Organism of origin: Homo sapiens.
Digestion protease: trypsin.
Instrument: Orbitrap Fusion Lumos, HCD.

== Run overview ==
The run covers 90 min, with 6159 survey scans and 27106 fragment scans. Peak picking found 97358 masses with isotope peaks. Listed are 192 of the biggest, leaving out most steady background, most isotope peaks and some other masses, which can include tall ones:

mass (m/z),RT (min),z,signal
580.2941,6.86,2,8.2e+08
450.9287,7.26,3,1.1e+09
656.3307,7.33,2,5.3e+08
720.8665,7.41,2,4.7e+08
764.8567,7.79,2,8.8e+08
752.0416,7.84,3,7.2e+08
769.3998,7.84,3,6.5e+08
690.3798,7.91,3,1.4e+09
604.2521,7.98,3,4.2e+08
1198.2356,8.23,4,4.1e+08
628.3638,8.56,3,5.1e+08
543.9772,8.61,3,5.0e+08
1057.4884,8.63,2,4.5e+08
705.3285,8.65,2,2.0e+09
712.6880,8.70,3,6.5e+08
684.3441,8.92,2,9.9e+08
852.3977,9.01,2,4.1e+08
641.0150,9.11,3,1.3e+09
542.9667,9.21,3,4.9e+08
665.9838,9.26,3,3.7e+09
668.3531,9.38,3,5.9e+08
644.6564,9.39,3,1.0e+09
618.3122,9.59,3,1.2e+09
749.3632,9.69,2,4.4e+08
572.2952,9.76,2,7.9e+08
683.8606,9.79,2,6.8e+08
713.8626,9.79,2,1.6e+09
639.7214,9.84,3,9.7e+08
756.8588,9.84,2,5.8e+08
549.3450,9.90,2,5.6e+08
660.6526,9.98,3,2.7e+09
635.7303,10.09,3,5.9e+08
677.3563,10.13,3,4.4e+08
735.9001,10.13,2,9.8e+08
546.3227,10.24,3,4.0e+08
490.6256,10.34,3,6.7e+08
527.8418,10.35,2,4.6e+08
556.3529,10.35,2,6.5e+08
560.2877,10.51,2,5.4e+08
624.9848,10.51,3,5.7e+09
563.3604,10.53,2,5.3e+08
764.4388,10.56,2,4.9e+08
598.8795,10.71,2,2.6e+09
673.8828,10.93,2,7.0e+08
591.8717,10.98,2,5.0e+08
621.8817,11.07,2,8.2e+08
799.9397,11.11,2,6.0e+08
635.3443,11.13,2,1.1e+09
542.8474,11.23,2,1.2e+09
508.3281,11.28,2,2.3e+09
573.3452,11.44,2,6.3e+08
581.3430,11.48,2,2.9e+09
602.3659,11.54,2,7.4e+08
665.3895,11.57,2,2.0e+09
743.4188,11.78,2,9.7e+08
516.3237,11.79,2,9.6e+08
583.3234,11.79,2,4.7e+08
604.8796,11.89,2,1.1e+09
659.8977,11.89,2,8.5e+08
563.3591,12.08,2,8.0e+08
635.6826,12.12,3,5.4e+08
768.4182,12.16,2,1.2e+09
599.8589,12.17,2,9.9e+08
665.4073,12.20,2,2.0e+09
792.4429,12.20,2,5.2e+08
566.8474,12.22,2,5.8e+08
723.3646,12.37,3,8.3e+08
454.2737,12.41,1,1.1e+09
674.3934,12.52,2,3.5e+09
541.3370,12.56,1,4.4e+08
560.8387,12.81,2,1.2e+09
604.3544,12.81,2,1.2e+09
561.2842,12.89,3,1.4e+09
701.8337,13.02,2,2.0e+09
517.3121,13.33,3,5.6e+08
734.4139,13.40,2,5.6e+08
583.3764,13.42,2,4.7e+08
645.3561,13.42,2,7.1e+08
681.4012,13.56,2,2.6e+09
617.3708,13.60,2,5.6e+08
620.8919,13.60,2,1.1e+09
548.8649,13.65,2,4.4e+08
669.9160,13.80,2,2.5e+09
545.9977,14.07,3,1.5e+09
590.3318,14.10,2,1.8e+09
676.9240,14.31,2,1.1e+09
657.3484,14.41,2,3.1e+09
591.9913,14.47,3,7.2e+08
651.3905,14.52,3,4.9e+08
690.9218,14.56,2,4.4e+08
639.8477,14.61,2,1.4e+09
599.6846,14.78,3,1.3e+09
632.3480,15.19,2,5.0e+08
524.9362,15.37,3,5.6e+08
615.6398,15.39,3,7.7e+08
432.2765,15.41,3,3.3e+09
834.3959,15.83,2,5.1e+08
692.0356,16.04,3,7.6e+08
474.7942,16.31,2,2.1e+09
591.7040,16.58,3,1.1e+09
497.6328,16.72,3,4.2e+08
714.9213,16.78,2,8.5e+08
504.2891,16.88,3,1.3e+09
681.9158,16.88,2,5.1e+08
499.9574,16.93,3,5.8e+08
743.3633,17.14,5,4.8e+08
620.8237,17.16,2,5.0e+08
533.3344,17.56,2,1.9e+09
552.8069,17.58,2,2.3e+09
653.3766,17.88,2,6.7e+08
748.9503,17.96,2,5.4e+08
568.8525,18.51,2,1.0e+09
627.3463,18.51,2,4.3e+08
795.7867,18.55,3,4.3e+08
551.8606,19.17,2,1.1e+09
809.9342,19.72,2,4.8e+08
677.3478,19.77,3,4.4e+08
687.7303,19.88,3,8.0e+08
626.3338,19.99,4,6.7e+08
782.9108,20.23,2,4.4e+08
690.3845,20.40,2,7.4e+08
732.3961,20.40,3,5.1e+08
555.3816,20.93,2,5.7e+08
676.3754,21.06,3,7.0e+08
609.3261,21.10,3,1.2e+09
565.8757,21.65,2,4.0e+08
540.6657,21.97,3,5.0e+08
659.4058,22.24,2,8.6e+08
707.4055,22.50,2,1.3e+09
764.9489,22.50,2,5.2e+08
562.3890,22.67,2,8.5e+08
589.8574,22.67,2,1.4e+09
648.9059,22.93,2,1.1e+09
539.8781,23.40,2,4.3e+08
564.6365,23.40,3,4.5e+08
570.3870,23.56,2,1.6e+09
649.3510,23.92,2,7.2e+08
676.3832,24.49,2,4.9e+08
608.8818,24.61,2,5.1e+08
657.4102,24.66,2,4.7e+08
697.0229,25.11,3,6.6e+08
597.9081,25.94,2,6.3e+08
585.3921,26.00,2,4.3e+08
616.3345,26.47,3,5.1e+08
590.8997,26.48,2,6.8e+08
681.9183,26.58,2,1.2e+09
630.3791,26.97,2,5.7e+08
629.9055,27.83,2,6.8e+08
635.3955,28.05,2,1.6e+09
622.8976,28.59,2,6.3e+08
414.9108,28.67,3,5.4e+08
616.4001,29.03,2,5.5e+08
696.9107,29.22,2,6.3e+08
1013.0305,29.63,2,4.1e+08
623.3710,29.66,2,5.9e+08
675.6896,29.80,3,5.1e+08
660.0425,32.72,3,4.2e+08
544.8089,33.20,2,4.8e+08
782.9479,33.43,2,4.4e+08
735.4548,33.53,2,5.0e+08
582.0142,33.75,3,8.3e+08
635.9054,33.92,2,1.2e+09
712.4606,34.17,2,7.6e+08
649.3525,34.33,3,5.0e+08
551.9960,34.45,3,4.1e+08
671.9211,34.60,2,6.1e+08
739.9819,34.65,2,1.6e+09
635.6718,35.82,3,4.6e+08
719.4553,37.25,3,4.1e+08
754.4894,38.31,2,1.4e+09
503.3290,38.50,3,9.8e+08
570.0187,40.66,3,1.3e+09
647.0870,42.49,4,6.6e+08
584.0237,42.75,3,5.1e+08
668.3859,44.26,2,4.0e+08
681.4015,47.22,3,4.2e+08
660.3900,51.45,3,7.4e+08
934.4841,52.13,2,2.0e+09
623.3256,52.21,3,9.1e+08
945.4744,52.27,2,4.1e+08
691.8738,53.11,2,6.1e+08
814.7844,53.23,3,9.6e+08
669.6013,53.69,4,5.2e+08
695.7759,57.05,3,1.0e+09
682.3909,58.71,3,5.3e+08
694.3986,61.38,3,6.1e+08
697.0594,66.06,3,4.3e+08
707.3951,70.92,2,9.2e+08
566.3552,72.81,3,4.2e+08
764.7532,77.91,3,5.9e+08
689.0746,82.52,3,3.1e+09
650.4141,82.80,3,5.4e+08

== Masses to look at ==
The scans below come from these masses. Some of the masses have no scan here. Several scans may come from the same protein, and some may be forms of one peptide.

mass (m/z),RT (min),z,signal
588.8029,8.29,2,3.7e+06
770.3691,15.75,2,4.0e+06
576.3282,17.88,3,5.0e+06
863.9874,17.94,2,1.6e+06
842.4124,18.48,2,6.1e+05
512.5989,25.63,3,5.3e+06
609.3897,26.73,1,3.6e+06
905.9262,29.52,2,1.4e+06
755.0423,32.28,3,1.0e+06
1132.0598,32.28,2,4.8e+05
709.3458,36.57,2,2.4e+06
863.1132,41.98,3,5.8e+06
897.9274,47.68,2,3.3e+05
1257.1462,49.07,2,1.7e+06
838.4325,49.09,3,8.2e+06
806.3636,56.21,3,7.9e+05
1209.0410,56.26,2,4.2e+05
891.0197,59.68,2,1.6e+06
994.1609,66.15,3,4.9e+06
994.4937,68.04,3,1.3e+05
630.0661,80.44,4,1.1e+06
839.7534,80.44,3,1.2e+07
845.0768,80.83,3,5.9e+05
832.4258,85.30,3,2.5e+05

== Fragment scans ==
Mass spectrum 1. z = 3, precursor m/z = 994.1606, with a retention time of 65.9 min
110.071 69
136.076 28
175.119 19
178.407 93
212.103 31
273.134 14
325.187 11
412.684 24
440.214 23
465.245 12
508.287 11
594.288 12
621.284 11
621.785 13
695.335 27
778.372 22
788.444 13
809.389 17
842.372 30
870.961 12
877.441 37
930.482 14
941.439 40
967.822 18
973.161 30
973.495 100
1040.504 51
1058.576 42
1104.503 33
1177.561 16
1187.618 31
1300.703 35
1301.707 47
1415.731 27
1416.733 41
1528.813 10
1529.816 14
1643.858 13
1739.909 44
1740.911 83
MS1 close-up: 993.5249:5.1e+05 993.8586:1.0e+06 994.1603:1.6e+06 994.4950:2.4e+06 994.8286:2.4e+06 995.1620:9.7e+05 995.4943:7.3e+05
Matched peaks: [(1740.911, "y15 isotope"), (110.071, "imm(H)"), (1040.504, "b6-CH4SO"), (1301.707, "y11 isotope"), (1739.909, "y15"), (1058.576, "y9"), (1416.733, "y12 isotope"), (941.439, "b5"), (877.441, "b5-CH4SO"), (1300.703, "y11"), (1104.503, "b6"), (1187.618, "y10"), (212.103, "PN internal"), (842.372, "b4"), (136.076, "imm(Y)"), (1415.731, "y12"), (695.335, "b3"), (440.214, "PNID internal"), (778.372, "b4-CH4SO"), (175.119, "y1"), (1177.561, "b7-CH4SO"), (1529.816, "y13 isotope"), (930.482, "y16-NH3++"), (788.444, "y6"), (621.785, "b7++ isotope"), (594.288, "b2"), (465.245, "b1"), (621.284, "b7++"), (325.187, "PNI internal"), (1528.813, "y13")]
Top hit: [TMTpro]-C[Carbamidomethyl]ETM[Oxidation]VYHPNIDLEGNVC[Carbamidomethyl]LNILR (high)
Protein: NEDD8-conjugating enzyme Ubc12 (UBE2M, P61081)

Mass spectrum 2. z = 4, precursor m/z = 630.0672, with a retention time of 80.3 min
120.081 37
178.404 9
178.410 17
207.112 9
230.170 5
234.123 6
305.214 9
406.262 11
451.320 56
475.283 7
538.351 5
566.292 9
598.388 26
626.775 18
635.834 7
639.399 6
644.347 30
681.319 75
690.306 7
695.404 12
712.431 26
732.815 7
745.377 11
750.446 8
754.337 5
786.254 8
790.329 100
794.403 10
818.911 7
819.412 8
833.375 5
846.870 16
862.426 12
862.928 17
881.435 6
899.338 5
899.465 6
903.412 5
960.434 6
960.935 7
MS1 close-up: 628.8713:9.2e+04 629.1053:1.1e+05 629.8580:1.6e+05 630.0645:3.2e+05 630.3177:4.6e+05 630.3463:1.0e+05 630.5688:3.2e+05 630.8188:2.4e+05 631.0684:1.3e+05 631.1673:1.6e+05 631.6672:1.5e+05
Matched peaks: [(681.319, "b3"), (451.320, "y1"), (120.081, "imm(F)"), (712.431, "y3"), (598.388, "y2"), (862.928, "y12++ isotope"), (862.426, "y12++"), (695.404, "y3-NH3"), (745.377, "y10++"), (406.262, "b1"), (794.403, "b4"), (305.214, "intact tag"), (566.292, "b2"), (819.412, "y11++ isotope"), (818.911, "y11++"), (881.435, "b5")]
Top hit: [TMTpro]-TC[Carbamidomethyl]DISFSDPDDLLNFK[TMTpro] plus a sodium ion in place of a proton (+21.982 Da), site not determined (fairly high)
Protein: NEDD8-conjugating enzyme Ubc12 (UBE2M, P61081)

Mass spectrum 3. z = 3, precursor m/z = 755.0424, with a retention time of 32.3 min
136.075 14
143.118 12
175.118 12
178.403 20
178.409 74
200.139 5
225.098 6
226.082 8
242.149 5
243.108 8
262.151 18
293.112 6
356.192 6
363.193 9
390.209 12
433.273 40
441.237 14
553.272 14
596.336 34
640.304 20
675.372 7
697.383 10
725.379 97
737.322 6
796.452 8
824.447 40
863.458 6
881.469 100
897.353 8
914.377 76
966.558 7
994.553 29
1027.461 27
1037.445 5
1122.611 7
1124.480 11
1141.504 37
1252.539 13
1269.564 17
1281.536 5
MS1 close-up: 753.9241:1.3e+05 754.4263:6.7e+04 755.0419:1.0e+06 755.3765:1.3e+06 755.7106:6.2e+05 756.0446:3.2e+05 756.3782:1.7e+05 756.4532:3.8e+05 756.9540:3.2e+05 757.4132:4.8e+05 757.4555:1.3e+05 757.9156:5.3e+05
Matched peaks: [(881.469, "b5"), (725.379, "b3"), (914.377, "y7"), (824.447, "b4"), (433.273, "b1"), (1141.504, "y9"), (596.336, "b2"), (994.553, "b6"), (1027.461, "y8"), (640.304, "y5"), (262.151, "y2"), (1269.564, "y10"), (136.075, "imm(Y)"), (553.272, "y4"), (1252.539, "y10-NH3"), (390.209, "y3"), (175.118, "y1"), (1124.480, "y9-NH3"), (697.383, "a3"), (243.108, "QN internal"), (897.353, "y7-NH3"), (796.452, "a4"), (966.558, "a6"), (1122.611, "b7"), (293.112, "YE internal"), (356.192, "LQN internal"), (737.322, "y6-NH3"), (863.458, "b5-H2O"), (242.149, "LQ internal")]
Top hit: [TMTpro]-QYEVGLQNLC[Carbamidomethyl]NSYQSR (high)
Protein: ATPase MORC2 (MORC2, Q9Y6X9)

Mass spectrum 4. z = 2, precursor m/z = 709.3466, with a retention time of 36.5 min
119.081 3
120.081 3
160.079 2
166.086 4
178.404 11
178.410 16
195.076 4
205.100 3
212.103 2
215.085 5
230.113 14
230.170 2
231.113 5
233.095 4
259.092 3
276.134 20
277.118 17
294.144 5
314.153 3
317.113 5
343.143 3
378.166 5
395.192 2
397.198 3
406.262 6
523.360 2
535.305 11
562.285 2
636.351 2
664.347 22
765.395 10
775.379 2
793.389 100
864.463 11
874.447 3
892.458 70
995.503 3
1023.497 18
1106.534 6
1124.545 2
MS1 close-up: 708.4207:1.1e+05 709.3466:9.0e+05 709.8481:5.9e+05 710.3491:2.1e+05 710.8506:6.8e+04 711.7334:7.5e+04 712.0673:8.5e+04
Matched peaks: [(793.389, "b4"), (892.458, "b5"), (664.347, "b3"), (276.134, "y2-H2O"), (1023.497, "b6"), (277.118, "y2-NH3"), (230.113, "TQ internal"), (864.463, "a5"), (535.305, "b2"), (765.395, "a4"), (406.262, "b1"), (1106.534, "b7-H2O"), (215.085, "MT-H2O internal"), (378.166, "y3-NH3"), (294.144, "y2"), (166.086, "y1"), (233.095, "MT internal"), (120.081, "imm(F)"), (874.447, "b5-H2O"), (995.503, "a6"), (205.100, "MT-CO internal"), (259.092, "EE internal"), (395.192, "y3"), (212.103, "TQ-H2O internal"), (775.379, "b4-H2O"), (1124.545, "b7"), (636.351, "a3")]
Top hit: [TMTpro]-TEEEVMTQF (high)
Protein: ATPase MORC2 (MORC2, Q9Y6X9)

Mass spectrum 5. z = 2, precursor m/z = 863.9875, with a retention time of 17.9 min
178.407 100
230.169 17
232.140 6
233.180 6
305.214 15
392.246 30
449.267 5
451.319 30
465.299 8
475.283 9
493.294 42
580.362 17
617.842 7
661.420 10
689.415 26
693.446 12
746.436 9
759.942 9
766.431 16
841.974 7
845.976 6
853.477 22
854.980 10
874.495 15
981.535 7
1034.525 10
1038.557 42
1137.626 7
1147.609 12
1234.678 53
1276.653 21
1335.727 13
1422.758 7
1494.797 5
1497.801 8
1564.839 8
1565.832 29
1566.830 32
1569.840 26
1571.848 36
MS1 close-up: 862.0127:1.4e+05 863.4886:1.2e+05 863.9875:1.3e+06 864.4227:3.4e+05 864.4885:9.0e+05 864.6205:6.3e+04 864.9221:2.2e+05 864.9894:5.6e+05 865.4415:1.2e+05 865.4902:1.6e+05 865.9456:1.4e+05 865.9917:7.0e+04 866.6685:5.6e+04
Matched peaks: [(1234.678, "y8"), (1038.557, "y6"), (493.294, "b2"), (392.246, "b1"), (451.319, "y1"), (689.415, "b4"), (853.477, "y4"), (1276.653, "b9"), (580.362, "y2"), (305.214, "intact tag"), (874.495, "b6"), (1335.727, "y9"), (693.446, "y3"), (1147.609, "b8"), (1034.525, "b7"), (661.420, "a4"), (854.980, "precursor-H2O++"), (746.436, "b5"), (475.283, "b2-H2O"), (465.299, "a2"), (981.535, "y5"), (617.842, "y8++"), (1137.626, "y7")]
Top hit: [TMTpro]-STPVGQC[Carbamidomethyl]LEK[TMTpro] (high)
Protein: TOM1-like protein 2 (TOM1L2, Q6ZVM7)

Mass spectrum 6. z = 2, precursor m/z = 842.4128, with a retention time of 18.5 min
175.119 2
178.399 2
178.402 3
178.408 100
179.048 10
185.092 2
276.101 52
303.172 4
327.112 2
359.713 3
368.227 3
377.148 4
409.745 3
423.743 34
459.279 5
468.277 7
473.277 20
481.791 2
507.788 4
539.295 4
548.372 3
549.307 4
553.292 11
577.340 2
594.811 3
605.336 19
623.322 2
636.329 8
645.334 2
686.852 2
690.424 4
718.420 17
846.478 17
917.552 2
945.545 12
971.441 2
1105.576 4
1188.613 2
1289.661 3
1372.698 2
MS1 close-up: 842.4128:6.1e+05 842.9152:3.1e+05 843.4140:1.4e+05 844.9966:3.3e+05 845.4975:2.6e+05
Matched peaks: [(276.101, "y2"), (473.277, "b5++"), (605.336, "b2"), (718.420, "b3"), (846.478, "b4"), (945.545, "b5"), (553.292, "b6++"), (179.048, "y1"), (468.277, "b1"), (690.424, "a3"), (377.148, "y3"), (1105.576, "b6"), (1289.661, "b8-H2O"), (594.811, "b7-H2O++"), (645.334, "b8-H2O++"), (577.340, "a2"), (917.552, "a5"), (1188.613, "b7-H2O")]
Top hit: [TMTpro]-YHIQVC[Carbamidomethyl]TTTPC[Carbamidomethyl] (high)
Protein: NADH dehydrogenase [ubiquinone] flavoprotein 2, mitochondrial (NDUFV2, P19404)

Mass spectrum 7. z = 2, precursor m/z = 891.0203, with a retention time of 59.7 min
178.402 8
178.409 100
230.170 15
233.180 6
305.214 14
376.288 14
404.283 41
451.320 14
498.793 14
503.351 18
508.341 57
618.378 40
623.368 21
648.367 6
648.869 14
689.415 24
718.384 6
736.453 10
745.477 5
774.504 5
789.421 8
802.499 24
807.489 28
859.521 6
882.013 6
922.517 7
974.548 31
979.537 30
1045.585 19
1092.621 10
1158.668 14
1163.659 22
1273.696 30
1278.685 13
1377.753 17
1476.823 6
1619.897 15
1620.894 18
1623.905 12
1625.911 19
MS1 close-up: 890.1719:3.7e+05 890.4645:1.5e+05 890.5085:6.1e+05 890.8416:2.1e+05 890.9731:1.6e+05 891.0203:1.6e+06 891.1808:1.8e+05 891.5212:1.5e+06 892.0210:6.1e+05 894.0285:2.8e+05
Matched peaks: no assignments
Top hit: none found

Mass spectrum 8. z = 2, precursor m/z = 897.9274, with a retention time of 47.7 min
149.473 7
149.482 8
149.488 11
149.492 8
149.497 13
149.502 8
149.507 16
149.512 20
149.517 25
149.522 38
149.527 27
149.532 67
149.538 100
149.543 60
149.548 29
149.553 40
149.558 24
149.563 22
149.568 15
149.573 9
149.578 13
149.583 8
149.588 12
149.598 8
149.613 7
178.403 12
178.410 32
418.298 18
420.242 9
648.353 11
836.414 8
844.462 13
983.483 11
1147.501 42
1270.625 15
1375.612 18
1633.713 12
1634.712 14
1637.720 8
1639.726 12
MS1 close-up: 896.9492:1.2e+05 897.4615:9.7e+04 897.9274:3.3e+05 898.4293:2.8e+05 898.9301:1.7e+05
Matched peaks: [(1147.501, "y9"), (1375.612, "y11"), (983.483, "b6"), (648.353, "b3"), (420.242, "b1"), (836.414, "b5")]
Top hit: [TMTpro]-DLDGMFIYNC[Carbamidomethyl]SR (fairly high)
Protein: ATPase MORC2 (MORC2, Q9Y6X9)

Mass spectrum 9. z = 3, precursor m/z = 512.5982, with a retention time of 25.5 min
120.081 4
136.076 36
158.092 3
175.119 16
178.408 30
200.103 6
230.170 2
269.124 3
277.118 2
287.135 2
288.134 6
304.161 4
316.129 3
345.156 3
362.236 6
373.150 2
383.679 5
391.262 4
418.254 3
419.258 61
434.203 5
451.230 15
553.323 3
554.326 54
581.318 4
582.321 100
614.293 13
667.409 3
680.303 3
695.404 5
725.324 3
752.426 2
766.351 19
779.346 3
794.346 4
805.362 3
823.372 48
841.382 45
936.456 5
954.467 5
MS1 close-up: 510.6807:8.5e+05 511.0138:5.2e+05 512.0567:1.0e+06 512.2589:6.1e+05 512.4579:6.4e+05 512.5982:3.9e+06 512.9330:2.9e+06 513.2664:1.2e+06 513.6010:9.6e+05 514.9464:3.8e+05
Matched peaks: [(582.321, "b3"), (419.258, "b2"), (554.326, "a3"), (823.372, "y7-H2O"), (841.382, "y7"), (136.076, "imm(Y)"), (766.351, "y6-H2O"), (175.119, "y1"), (451.230, "y3"), (614.293, "y4"), (362.236, "b1"), (695.404, "b4"), (383.679, "y6-H2O++"), (954.467, "y8"), (936.456, "y8-H2O"), (434.203, "y3-NH3"), (304.161, "y2"), (391.262, "a2"), (120.081, "imm(F)"), (158.092, "y1-NH3"), (667.409, "a4"), (680.303, "y5-NH3"), (277.118, "FE internal"), (287.135, "y2-NH3"), (752.426, "b5")]
Top hit: [TMTpro]-GGYIGST[Dehydrated]YFER (fairly high); else [TMTpro]-GGYIGS[Dehydrated]TYFER (very low)
These differ only in where the modification sits.
Protein: NEDD8-conjugating enzyme Ubc12 (UBE2M, P61081)

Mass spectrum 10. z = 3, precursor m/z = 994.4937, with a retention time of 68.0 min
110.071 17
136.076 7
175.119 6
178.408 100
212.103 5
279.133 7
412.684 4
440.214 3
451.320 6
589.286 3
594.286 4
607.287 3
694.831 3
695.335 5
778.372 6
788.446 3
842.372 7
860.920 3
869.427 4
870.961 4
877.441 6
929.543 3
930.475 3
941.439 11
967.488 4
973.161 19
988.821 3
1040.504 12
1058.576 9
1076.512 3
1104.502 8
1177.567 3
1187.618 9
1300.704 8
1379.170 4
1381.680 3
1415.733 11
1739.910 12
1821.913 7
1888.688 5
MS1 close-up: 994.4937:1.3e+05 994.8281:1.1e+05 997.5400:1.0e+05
Matched peaks: [(110.071, "imm(H)"), (1040.504, "b6-CH4SO"), (1739.910, "y15"), (1415.733, "y12"), (941.439, "b5"), (1058.576, "y9"), (1187.618, "y10"), (1104.502, "b6"), (1300.704, "y11"), (842.372, "b4"), (136.076, "imm(Y)"), (778.372, "b4-CH4SO"), (877.441, "b5-CH4SO"), (175.119, "y1"), (695.335, "b3"), (594.286, "b2"), (930.475, "y16-NH3++"), (1177.567, "b7-CH4SO"), (1076.512, "a6"), (440.214, "PNID internal"), (788.446, "y6")]
Top hit: [TMTpro]-C[Carbamidomethyl]ETM[Oxidation]VYHPNIDLEGNVC[Carbamidomethyl]LNILR via the M+1 peak (high)
Protein: NEDD8-conjugating enzyme Ubc12 (UBE2M, P61081)

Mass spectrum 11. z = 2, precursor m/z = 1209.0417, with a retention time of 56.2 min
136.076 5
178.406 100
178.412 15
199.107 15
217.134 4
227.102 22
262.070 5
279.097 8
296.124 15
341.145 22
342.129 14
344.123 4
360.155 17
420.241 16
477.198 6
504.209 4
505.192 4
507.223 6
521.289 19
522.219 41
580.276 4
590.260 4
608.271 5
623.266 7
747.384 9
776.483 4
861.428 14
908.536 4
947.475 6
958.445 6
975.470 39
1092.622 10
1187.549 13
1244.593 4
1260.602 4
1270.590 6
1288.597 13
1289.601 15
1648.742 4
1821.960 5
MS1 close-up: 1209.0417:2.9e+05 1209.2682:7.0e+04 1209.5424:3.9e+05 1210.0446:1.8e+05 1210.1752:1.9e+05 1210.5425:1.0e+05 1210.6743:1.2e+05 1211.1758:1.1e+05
Matched peaks: [(522.219, "y4"), (975.470, "b6"), (341.145, "PEN internal"), (227.102, "PE internal"), (521.289, "b2"), (360.155, "PFD internal"), (420.241, "b1"), (1289.601, "b9 isotope"), (296.124, "y2"), (199.107, "TP internal"), (861.428, "b5"), (1187.549, "b8"), (1288.597, "b9"), (747.384, "b4"), (279.097, "y2-NH3"), (623.266, "y5"), (1270.590, "b9-H2O"), (958.445, "b6-NH3"), (507.223, "PFDF internal"), (947.475, "a6"), (136.076, "imm(Y)"), (608.271, "PFDFT internal"), (505.192, "y4-NH3"), (1260.602, "a9"), (504.209, "y4-H2O")]
Top hit: [TMTpro]-DTPENNPDTPFDFTPENY (high)
Protein: NADH dehydrogenase [ubiquinone] flavoprotein 2, mitochondrial (NDUFV2, P19404)

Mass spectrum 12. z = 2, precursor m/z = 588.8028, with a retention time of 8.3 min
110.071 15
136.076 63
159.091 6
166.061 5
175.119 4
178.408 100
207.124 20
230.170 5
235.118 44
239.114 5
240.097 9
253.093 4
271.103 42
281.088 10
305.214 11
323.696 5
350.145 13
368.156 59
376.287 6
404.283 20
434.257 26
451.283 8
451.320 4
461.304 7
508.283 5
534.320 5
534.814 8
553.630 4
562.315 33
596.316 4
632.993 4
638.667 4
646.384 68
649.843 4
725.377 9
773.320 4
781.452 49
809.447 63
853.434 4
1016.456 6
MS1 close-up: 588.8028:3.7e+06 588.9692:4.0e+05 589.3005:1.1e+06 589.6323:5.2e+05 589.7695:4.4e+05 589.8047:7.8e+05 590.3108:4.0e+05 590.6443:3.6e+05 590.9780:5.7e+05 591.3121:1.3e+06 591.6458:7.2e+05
Matched peaks: [(646.384, "b4"), (136.076, "imm(Y)"), (809.447, "b5"), (368.156, "y3"), (781.452, "a5"), (235.118, "PH internal"), (271.103, "y2"), (404.283, "b1"), (207.124, "PH-CO internal"), (110.071, "imm(H)"), (350.145, "y3-H2O"), (305.214, "intact tag"), (461.304, "b2"), (376.287, "a1"), (253.093, "y2-H2O"), (773.320, "y7")]
Top hit: [TMTpro]-VGQGYPHD (high)
Protein: NEDD8-conjugating enzyme Ubc12 (UBE2M, P61081)

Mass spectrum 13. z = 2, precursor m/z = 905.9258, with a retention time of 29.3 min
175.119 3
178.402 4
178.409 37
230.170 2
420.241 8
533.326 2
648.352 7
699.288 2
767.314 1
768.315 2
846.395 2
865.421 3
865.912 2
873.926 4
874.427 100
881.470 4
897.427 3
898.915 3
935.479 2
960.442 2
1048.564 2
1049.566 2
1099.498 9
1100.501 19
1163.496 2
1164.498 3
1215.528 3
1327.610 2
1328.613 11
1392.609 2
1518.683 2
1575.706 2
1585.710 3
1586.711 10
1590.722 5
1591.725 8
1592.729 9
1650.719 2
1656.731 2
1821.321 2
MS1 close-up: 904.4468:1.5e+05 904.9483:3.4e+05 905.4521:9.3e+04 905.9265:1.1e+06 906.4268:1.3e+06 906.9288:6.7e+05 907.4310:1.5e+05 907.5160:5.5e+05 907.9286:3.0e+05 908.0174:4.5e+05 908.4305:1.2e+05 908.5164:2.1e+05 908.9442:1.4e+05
Compared with scan 8, this peptide measures about 16.00 Da heavier. Shared peaks include scan 8's b1 and b3. Moved by the same mass: scan 8's y9 to 1163.496.
Matched peaks: [(1099.498, "y9-CH4SO"), (420.241, "b1"), (648.352, "b3"), (873.926, "precursor-CH4SO++"), (175.119, "y1"), (1327.610, "y11-CH4SO"), (1049.566, "b7-CH4SO isotope"), (935.479, "b6-CH4SO"), (1048.564, "b7-CH4SO"), (533.326, "b2"), (1163.496, "y9"), (699.288, "y5")]
Top hit: [TMTpro]-DLDGM[Oxidation]FIYNC[Carbamidomethyl]SR (fairly high)
Protein: ATPase MORC2 (MORC2, Q9Y6X9)

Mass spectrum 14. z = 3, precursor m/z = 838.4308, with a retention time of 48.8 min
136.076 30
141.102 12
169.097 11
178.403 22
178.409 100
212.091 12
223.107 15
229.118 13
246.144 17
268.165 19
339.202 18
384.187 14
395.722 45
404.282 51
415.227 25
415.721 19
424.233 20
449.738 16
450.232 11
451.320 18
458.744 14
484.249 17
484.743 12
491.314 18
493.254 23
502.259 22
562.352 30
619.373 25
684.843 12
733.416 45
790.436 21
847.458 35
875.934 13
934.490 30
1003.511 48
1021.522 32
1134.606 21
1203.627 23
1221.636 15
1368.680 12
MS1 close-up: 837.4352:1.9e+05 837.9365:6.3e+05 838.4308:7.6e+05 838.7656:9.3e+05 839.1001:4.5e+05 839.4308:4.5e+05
Matched peaks: [(404.282, "b1"), (1003.511, "b9-H2O"), (733.416, "b5"), (847.458, "b7"), (1021.522, "b9"), (934.490, "b8"), (562.352, "b3"), (136.076, "imm(Y)"), (619.373, "b4"), (1203.627, "b11-H2O"), (790.436, "b6"), (1134.606, "b10"), (268.165, "PAV internal"), (491.314, "b2"), (339.202, "PAVA internal"), (246.144, "y2"), (1221.636, "b11"), (384.187, "TNPA internal"), (229.118, "y2-NH3"), (141.102, "PA-CO internal"), (169.097, "PA internal")]
Top hit: [TMTpro]-VSAGNGGSSLSYTNPAVAATSANL (high)
Protein: Mucin-1 (MUC1, P15941)

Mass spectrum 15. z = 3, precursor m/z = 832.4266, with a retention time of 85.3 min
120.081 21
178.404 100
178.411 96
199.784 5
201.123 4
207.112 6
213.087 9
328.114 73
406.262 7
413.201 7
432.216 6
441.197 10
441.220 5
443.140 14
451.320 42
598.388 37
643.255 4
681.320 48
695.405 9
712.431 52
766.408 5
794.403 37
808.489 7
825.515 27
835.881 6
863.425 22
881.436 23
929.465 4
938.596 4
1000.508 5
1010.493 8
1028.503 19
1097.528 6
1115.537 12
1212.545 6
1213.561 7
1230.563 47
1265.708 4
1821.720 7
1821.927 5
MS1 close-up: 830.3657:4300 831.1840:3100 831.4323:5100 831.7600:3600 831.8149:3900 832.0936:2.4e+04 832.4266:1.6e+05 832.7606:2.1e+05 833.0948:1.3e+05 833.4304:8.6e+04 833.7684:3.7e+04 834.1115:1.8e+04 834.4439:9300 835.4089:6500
Compared with scan 2, this peptide measures about 21.98 Da lighter. Shared peaks include that scan's b1, b3, b4, b5, y1, y2 and y3.
Matched peaks: [(328.114, "DPD internal"), (712.431, "y3"), (681.320, "b3"), (1230.563, "b8"), (451.320, "y1"), (598.388, "y2"), (794.403, "b4"), (825.515, "y4"), (881.436, "b5"), (863.425, "b5-H2O"), (120.081, "imm(F)"), (1028.503, "b6"), (443.140, "DPDD internal"), (1115.537, "b7"), (441.197, "PDDL internal"), (695.405, "y3-NH3"), (213.087, "DP internal"), (1010.493, "b6-H2O"), (808.489, "y4-NH3"), (406.262, "b1"), (1097.528, "b7-H2O"), (1212.545, "b8-H2O"), (766.408, "a4"), (1000.508, "a6"), (1265.708, "y8"), (201.123, "IS internal"), (938.596, "y5")]
Top hit: [TMTpro]-TC[Carbamidomethyl]DISFSDPDDLLNFK[TMTpro] (high)
Protein: NEDD8-conjugating enzyme Ubc12 (UBE2M, P61081)

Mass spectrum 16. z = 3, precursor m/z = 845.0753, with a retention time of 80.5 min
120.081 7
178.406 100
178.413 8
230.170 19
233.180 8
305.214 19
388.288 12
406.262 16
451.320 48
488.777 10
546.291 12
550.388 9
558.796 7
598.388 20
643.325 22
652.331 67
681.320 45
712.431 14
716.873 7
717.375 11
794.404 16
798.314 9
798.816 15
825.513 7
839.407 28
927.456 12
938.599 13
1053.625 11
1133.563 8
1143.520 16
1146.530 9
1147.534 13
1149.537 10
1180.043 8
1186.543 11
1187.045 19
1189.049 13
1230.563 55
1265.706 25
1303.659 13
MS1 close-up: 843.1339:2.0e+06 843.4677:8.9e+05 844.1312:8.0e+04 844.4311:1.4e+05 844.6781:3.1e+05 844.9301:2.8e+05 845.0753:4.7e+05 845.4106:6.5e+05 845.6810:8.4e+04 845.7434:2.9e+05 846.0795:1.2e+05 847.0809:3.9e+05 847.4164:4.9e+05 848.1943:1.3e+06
Relative to scan 15, the neutral mass is about 37.95 Da heavier. Shared peaks include scan 15's b3, b4, b8, y1, y2, y3, y4 and y5. Shifted by that mass: that scan's y8 to 1303.659.
Matched peaks: [(652.331, "y8++"), (1230.563, "b8"), (451.320, "y1"), (681.320, "b3"), (839.407, "precursor-NH3+++"), (643.325, "y8-H2O++"), (598.388, "y2"), (305.214, "intact tag"), (794.404, "b4"), (406.262, "b1"), (712.431, "y3"), (1303.659, "y8"), (938.599, "y5"), (546.291, "y6++"), (120.081, "imm(F)"), (825.513, "y4")]
Top hit: [TMTpro]-TC[Carbamidomethyl]DISFSDPDDLLNFK[TMTpro] and a calcium ion in place of two protons (+37.947 Da), position not fixed by the fragments (fairly high)
Protein: NEDD8-conjugating enzyme Ubc12 (UBE2M, P61081)

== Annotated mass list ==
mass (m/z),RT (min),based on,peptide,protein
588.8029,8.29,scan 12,[TMTpro]-VGQGYPHD,UBE2M
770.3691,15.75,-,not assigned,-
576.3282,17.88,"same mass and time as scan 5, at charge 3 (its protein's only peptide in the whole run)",[TMTpro]-STPVGQC[Carbamidomethyl]LEK[TMTpro],TOM1L2 (rests on one peptide)
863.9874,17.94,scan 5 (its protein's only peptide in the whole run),[TMTpro]-STPVGQC[Carbamidomethyl]LEK[TMTpro],TOM1L2 (rests on one peptide)
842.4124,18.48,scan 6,[TMTpro]-YHIQVC[Carbamidomethyl]TTTPC[Carbamidomethyl],NDUFV2
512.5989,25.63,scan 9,[TMTpro]-GGYIGST[Dehydrated]YFER (site uncertain),UBE2M
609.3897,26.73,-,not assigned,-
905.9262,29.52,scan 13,[TMTpro]-DLDGM[Oxidation]FIYNC[Carbamidomethyl]SR,MORC2
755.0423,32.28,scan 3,[TMTpro]-QYEVGLQNLC[Carbamidomethyl]NSYQSR,MORC2
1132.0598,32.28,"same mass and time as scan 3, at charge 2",[TMTpro]-QYEVGLQNLC[Carbamidomethyl]NSYQSR,MORC2
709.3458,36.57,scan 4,[TMTpro]-TEEEVMTQF,MORC2
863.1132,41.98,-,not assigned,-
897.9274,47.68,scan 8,[TMTpro]-DLDGMFIYNC[Carbamidomethyl]SR,MORC2
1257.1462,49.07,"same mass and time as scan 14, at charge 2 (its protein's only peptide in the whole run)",[TMTpro]-VSAGNGGSSLSYTNPAVAATSANL,MUC1 (rests on one peptide)
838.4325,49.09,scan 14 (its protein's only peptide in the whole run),[TMTpro]-VSAGNGGSSLSYTNPAVAATSANL,MUC1 (rests on one peptide)
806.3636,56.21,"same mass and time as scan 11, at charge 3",[TMTpro]-DTPENNPDTPFDFTPENY,NDUFV2
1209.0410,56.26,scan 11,[TMTpro]-DTPENNPDTPFDFTPENY,NDUFV2
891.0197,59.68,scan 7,not assigned,-
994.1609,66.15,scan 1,[TMTpro]-C[Carbamidomethyl]ETM[Oxidation]VYHPNIDLEGNVC[Carbamidomethyl]LNILR,UBE2M
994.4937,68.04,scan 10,[TMTpro]-C[Carbamidomethyl]ETM[Oxidation]VYHPNIDLEGNVC[Carbamidomethyl]LNILR via the M+1 peak,UBE2M
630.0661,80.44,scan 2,[TMTpro]-TC[Carbamidomethyl]DISFSDPDDLLNFK[TMTpro] + a sodium ion in place of a proton (+21.982 Da) (site open),UBE2M
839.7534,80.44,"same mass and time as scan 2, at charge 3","[TMTpro]-TC[Carbamidomethyl]DISFSDPDDLLNFK[TMTpro] plus a sodium ion in place of a proton (+21.982 Da), site not determined",UBE2M
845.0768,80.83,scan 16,"[TMTpro]-TC[Carbamidomethyl]DISFSDPDDLLNFK[TMTpro] and a calcium ion in place of two protons (+37.947 Da), position not fixed by the fragments",UBE2M
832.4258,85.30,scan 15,[TMTpro]-TC[Carbamidomethyl]DISFSDPDDLLNFK[TMTpro],UBE2M

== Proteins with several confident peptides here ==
- Scans 1, 2, 9, 10, 12, 15 and 16: 4 peptides of NEDD8-conjugating enzyme Ubc12 (UBE2M, P61081). These scans cover residues 46-61, 82-89, 95-116 and 170-180 of its 183 residues.
- Scans 3, 4, 8 and 13: 3 peptides of ATPase MORC2 (MORC2, Q9Y6X9). These scans cover residues 180-188, 378-389 and 953-968 of its 1032 residues.
- Scans 6 and 11: 2 peptides of NADH dehydrogenase [ubiquinone] flavoprotein 2, mitochondrial (NDUFV2, P19404). These scans cover residues 43-60 and 130-140 of its 249 residues.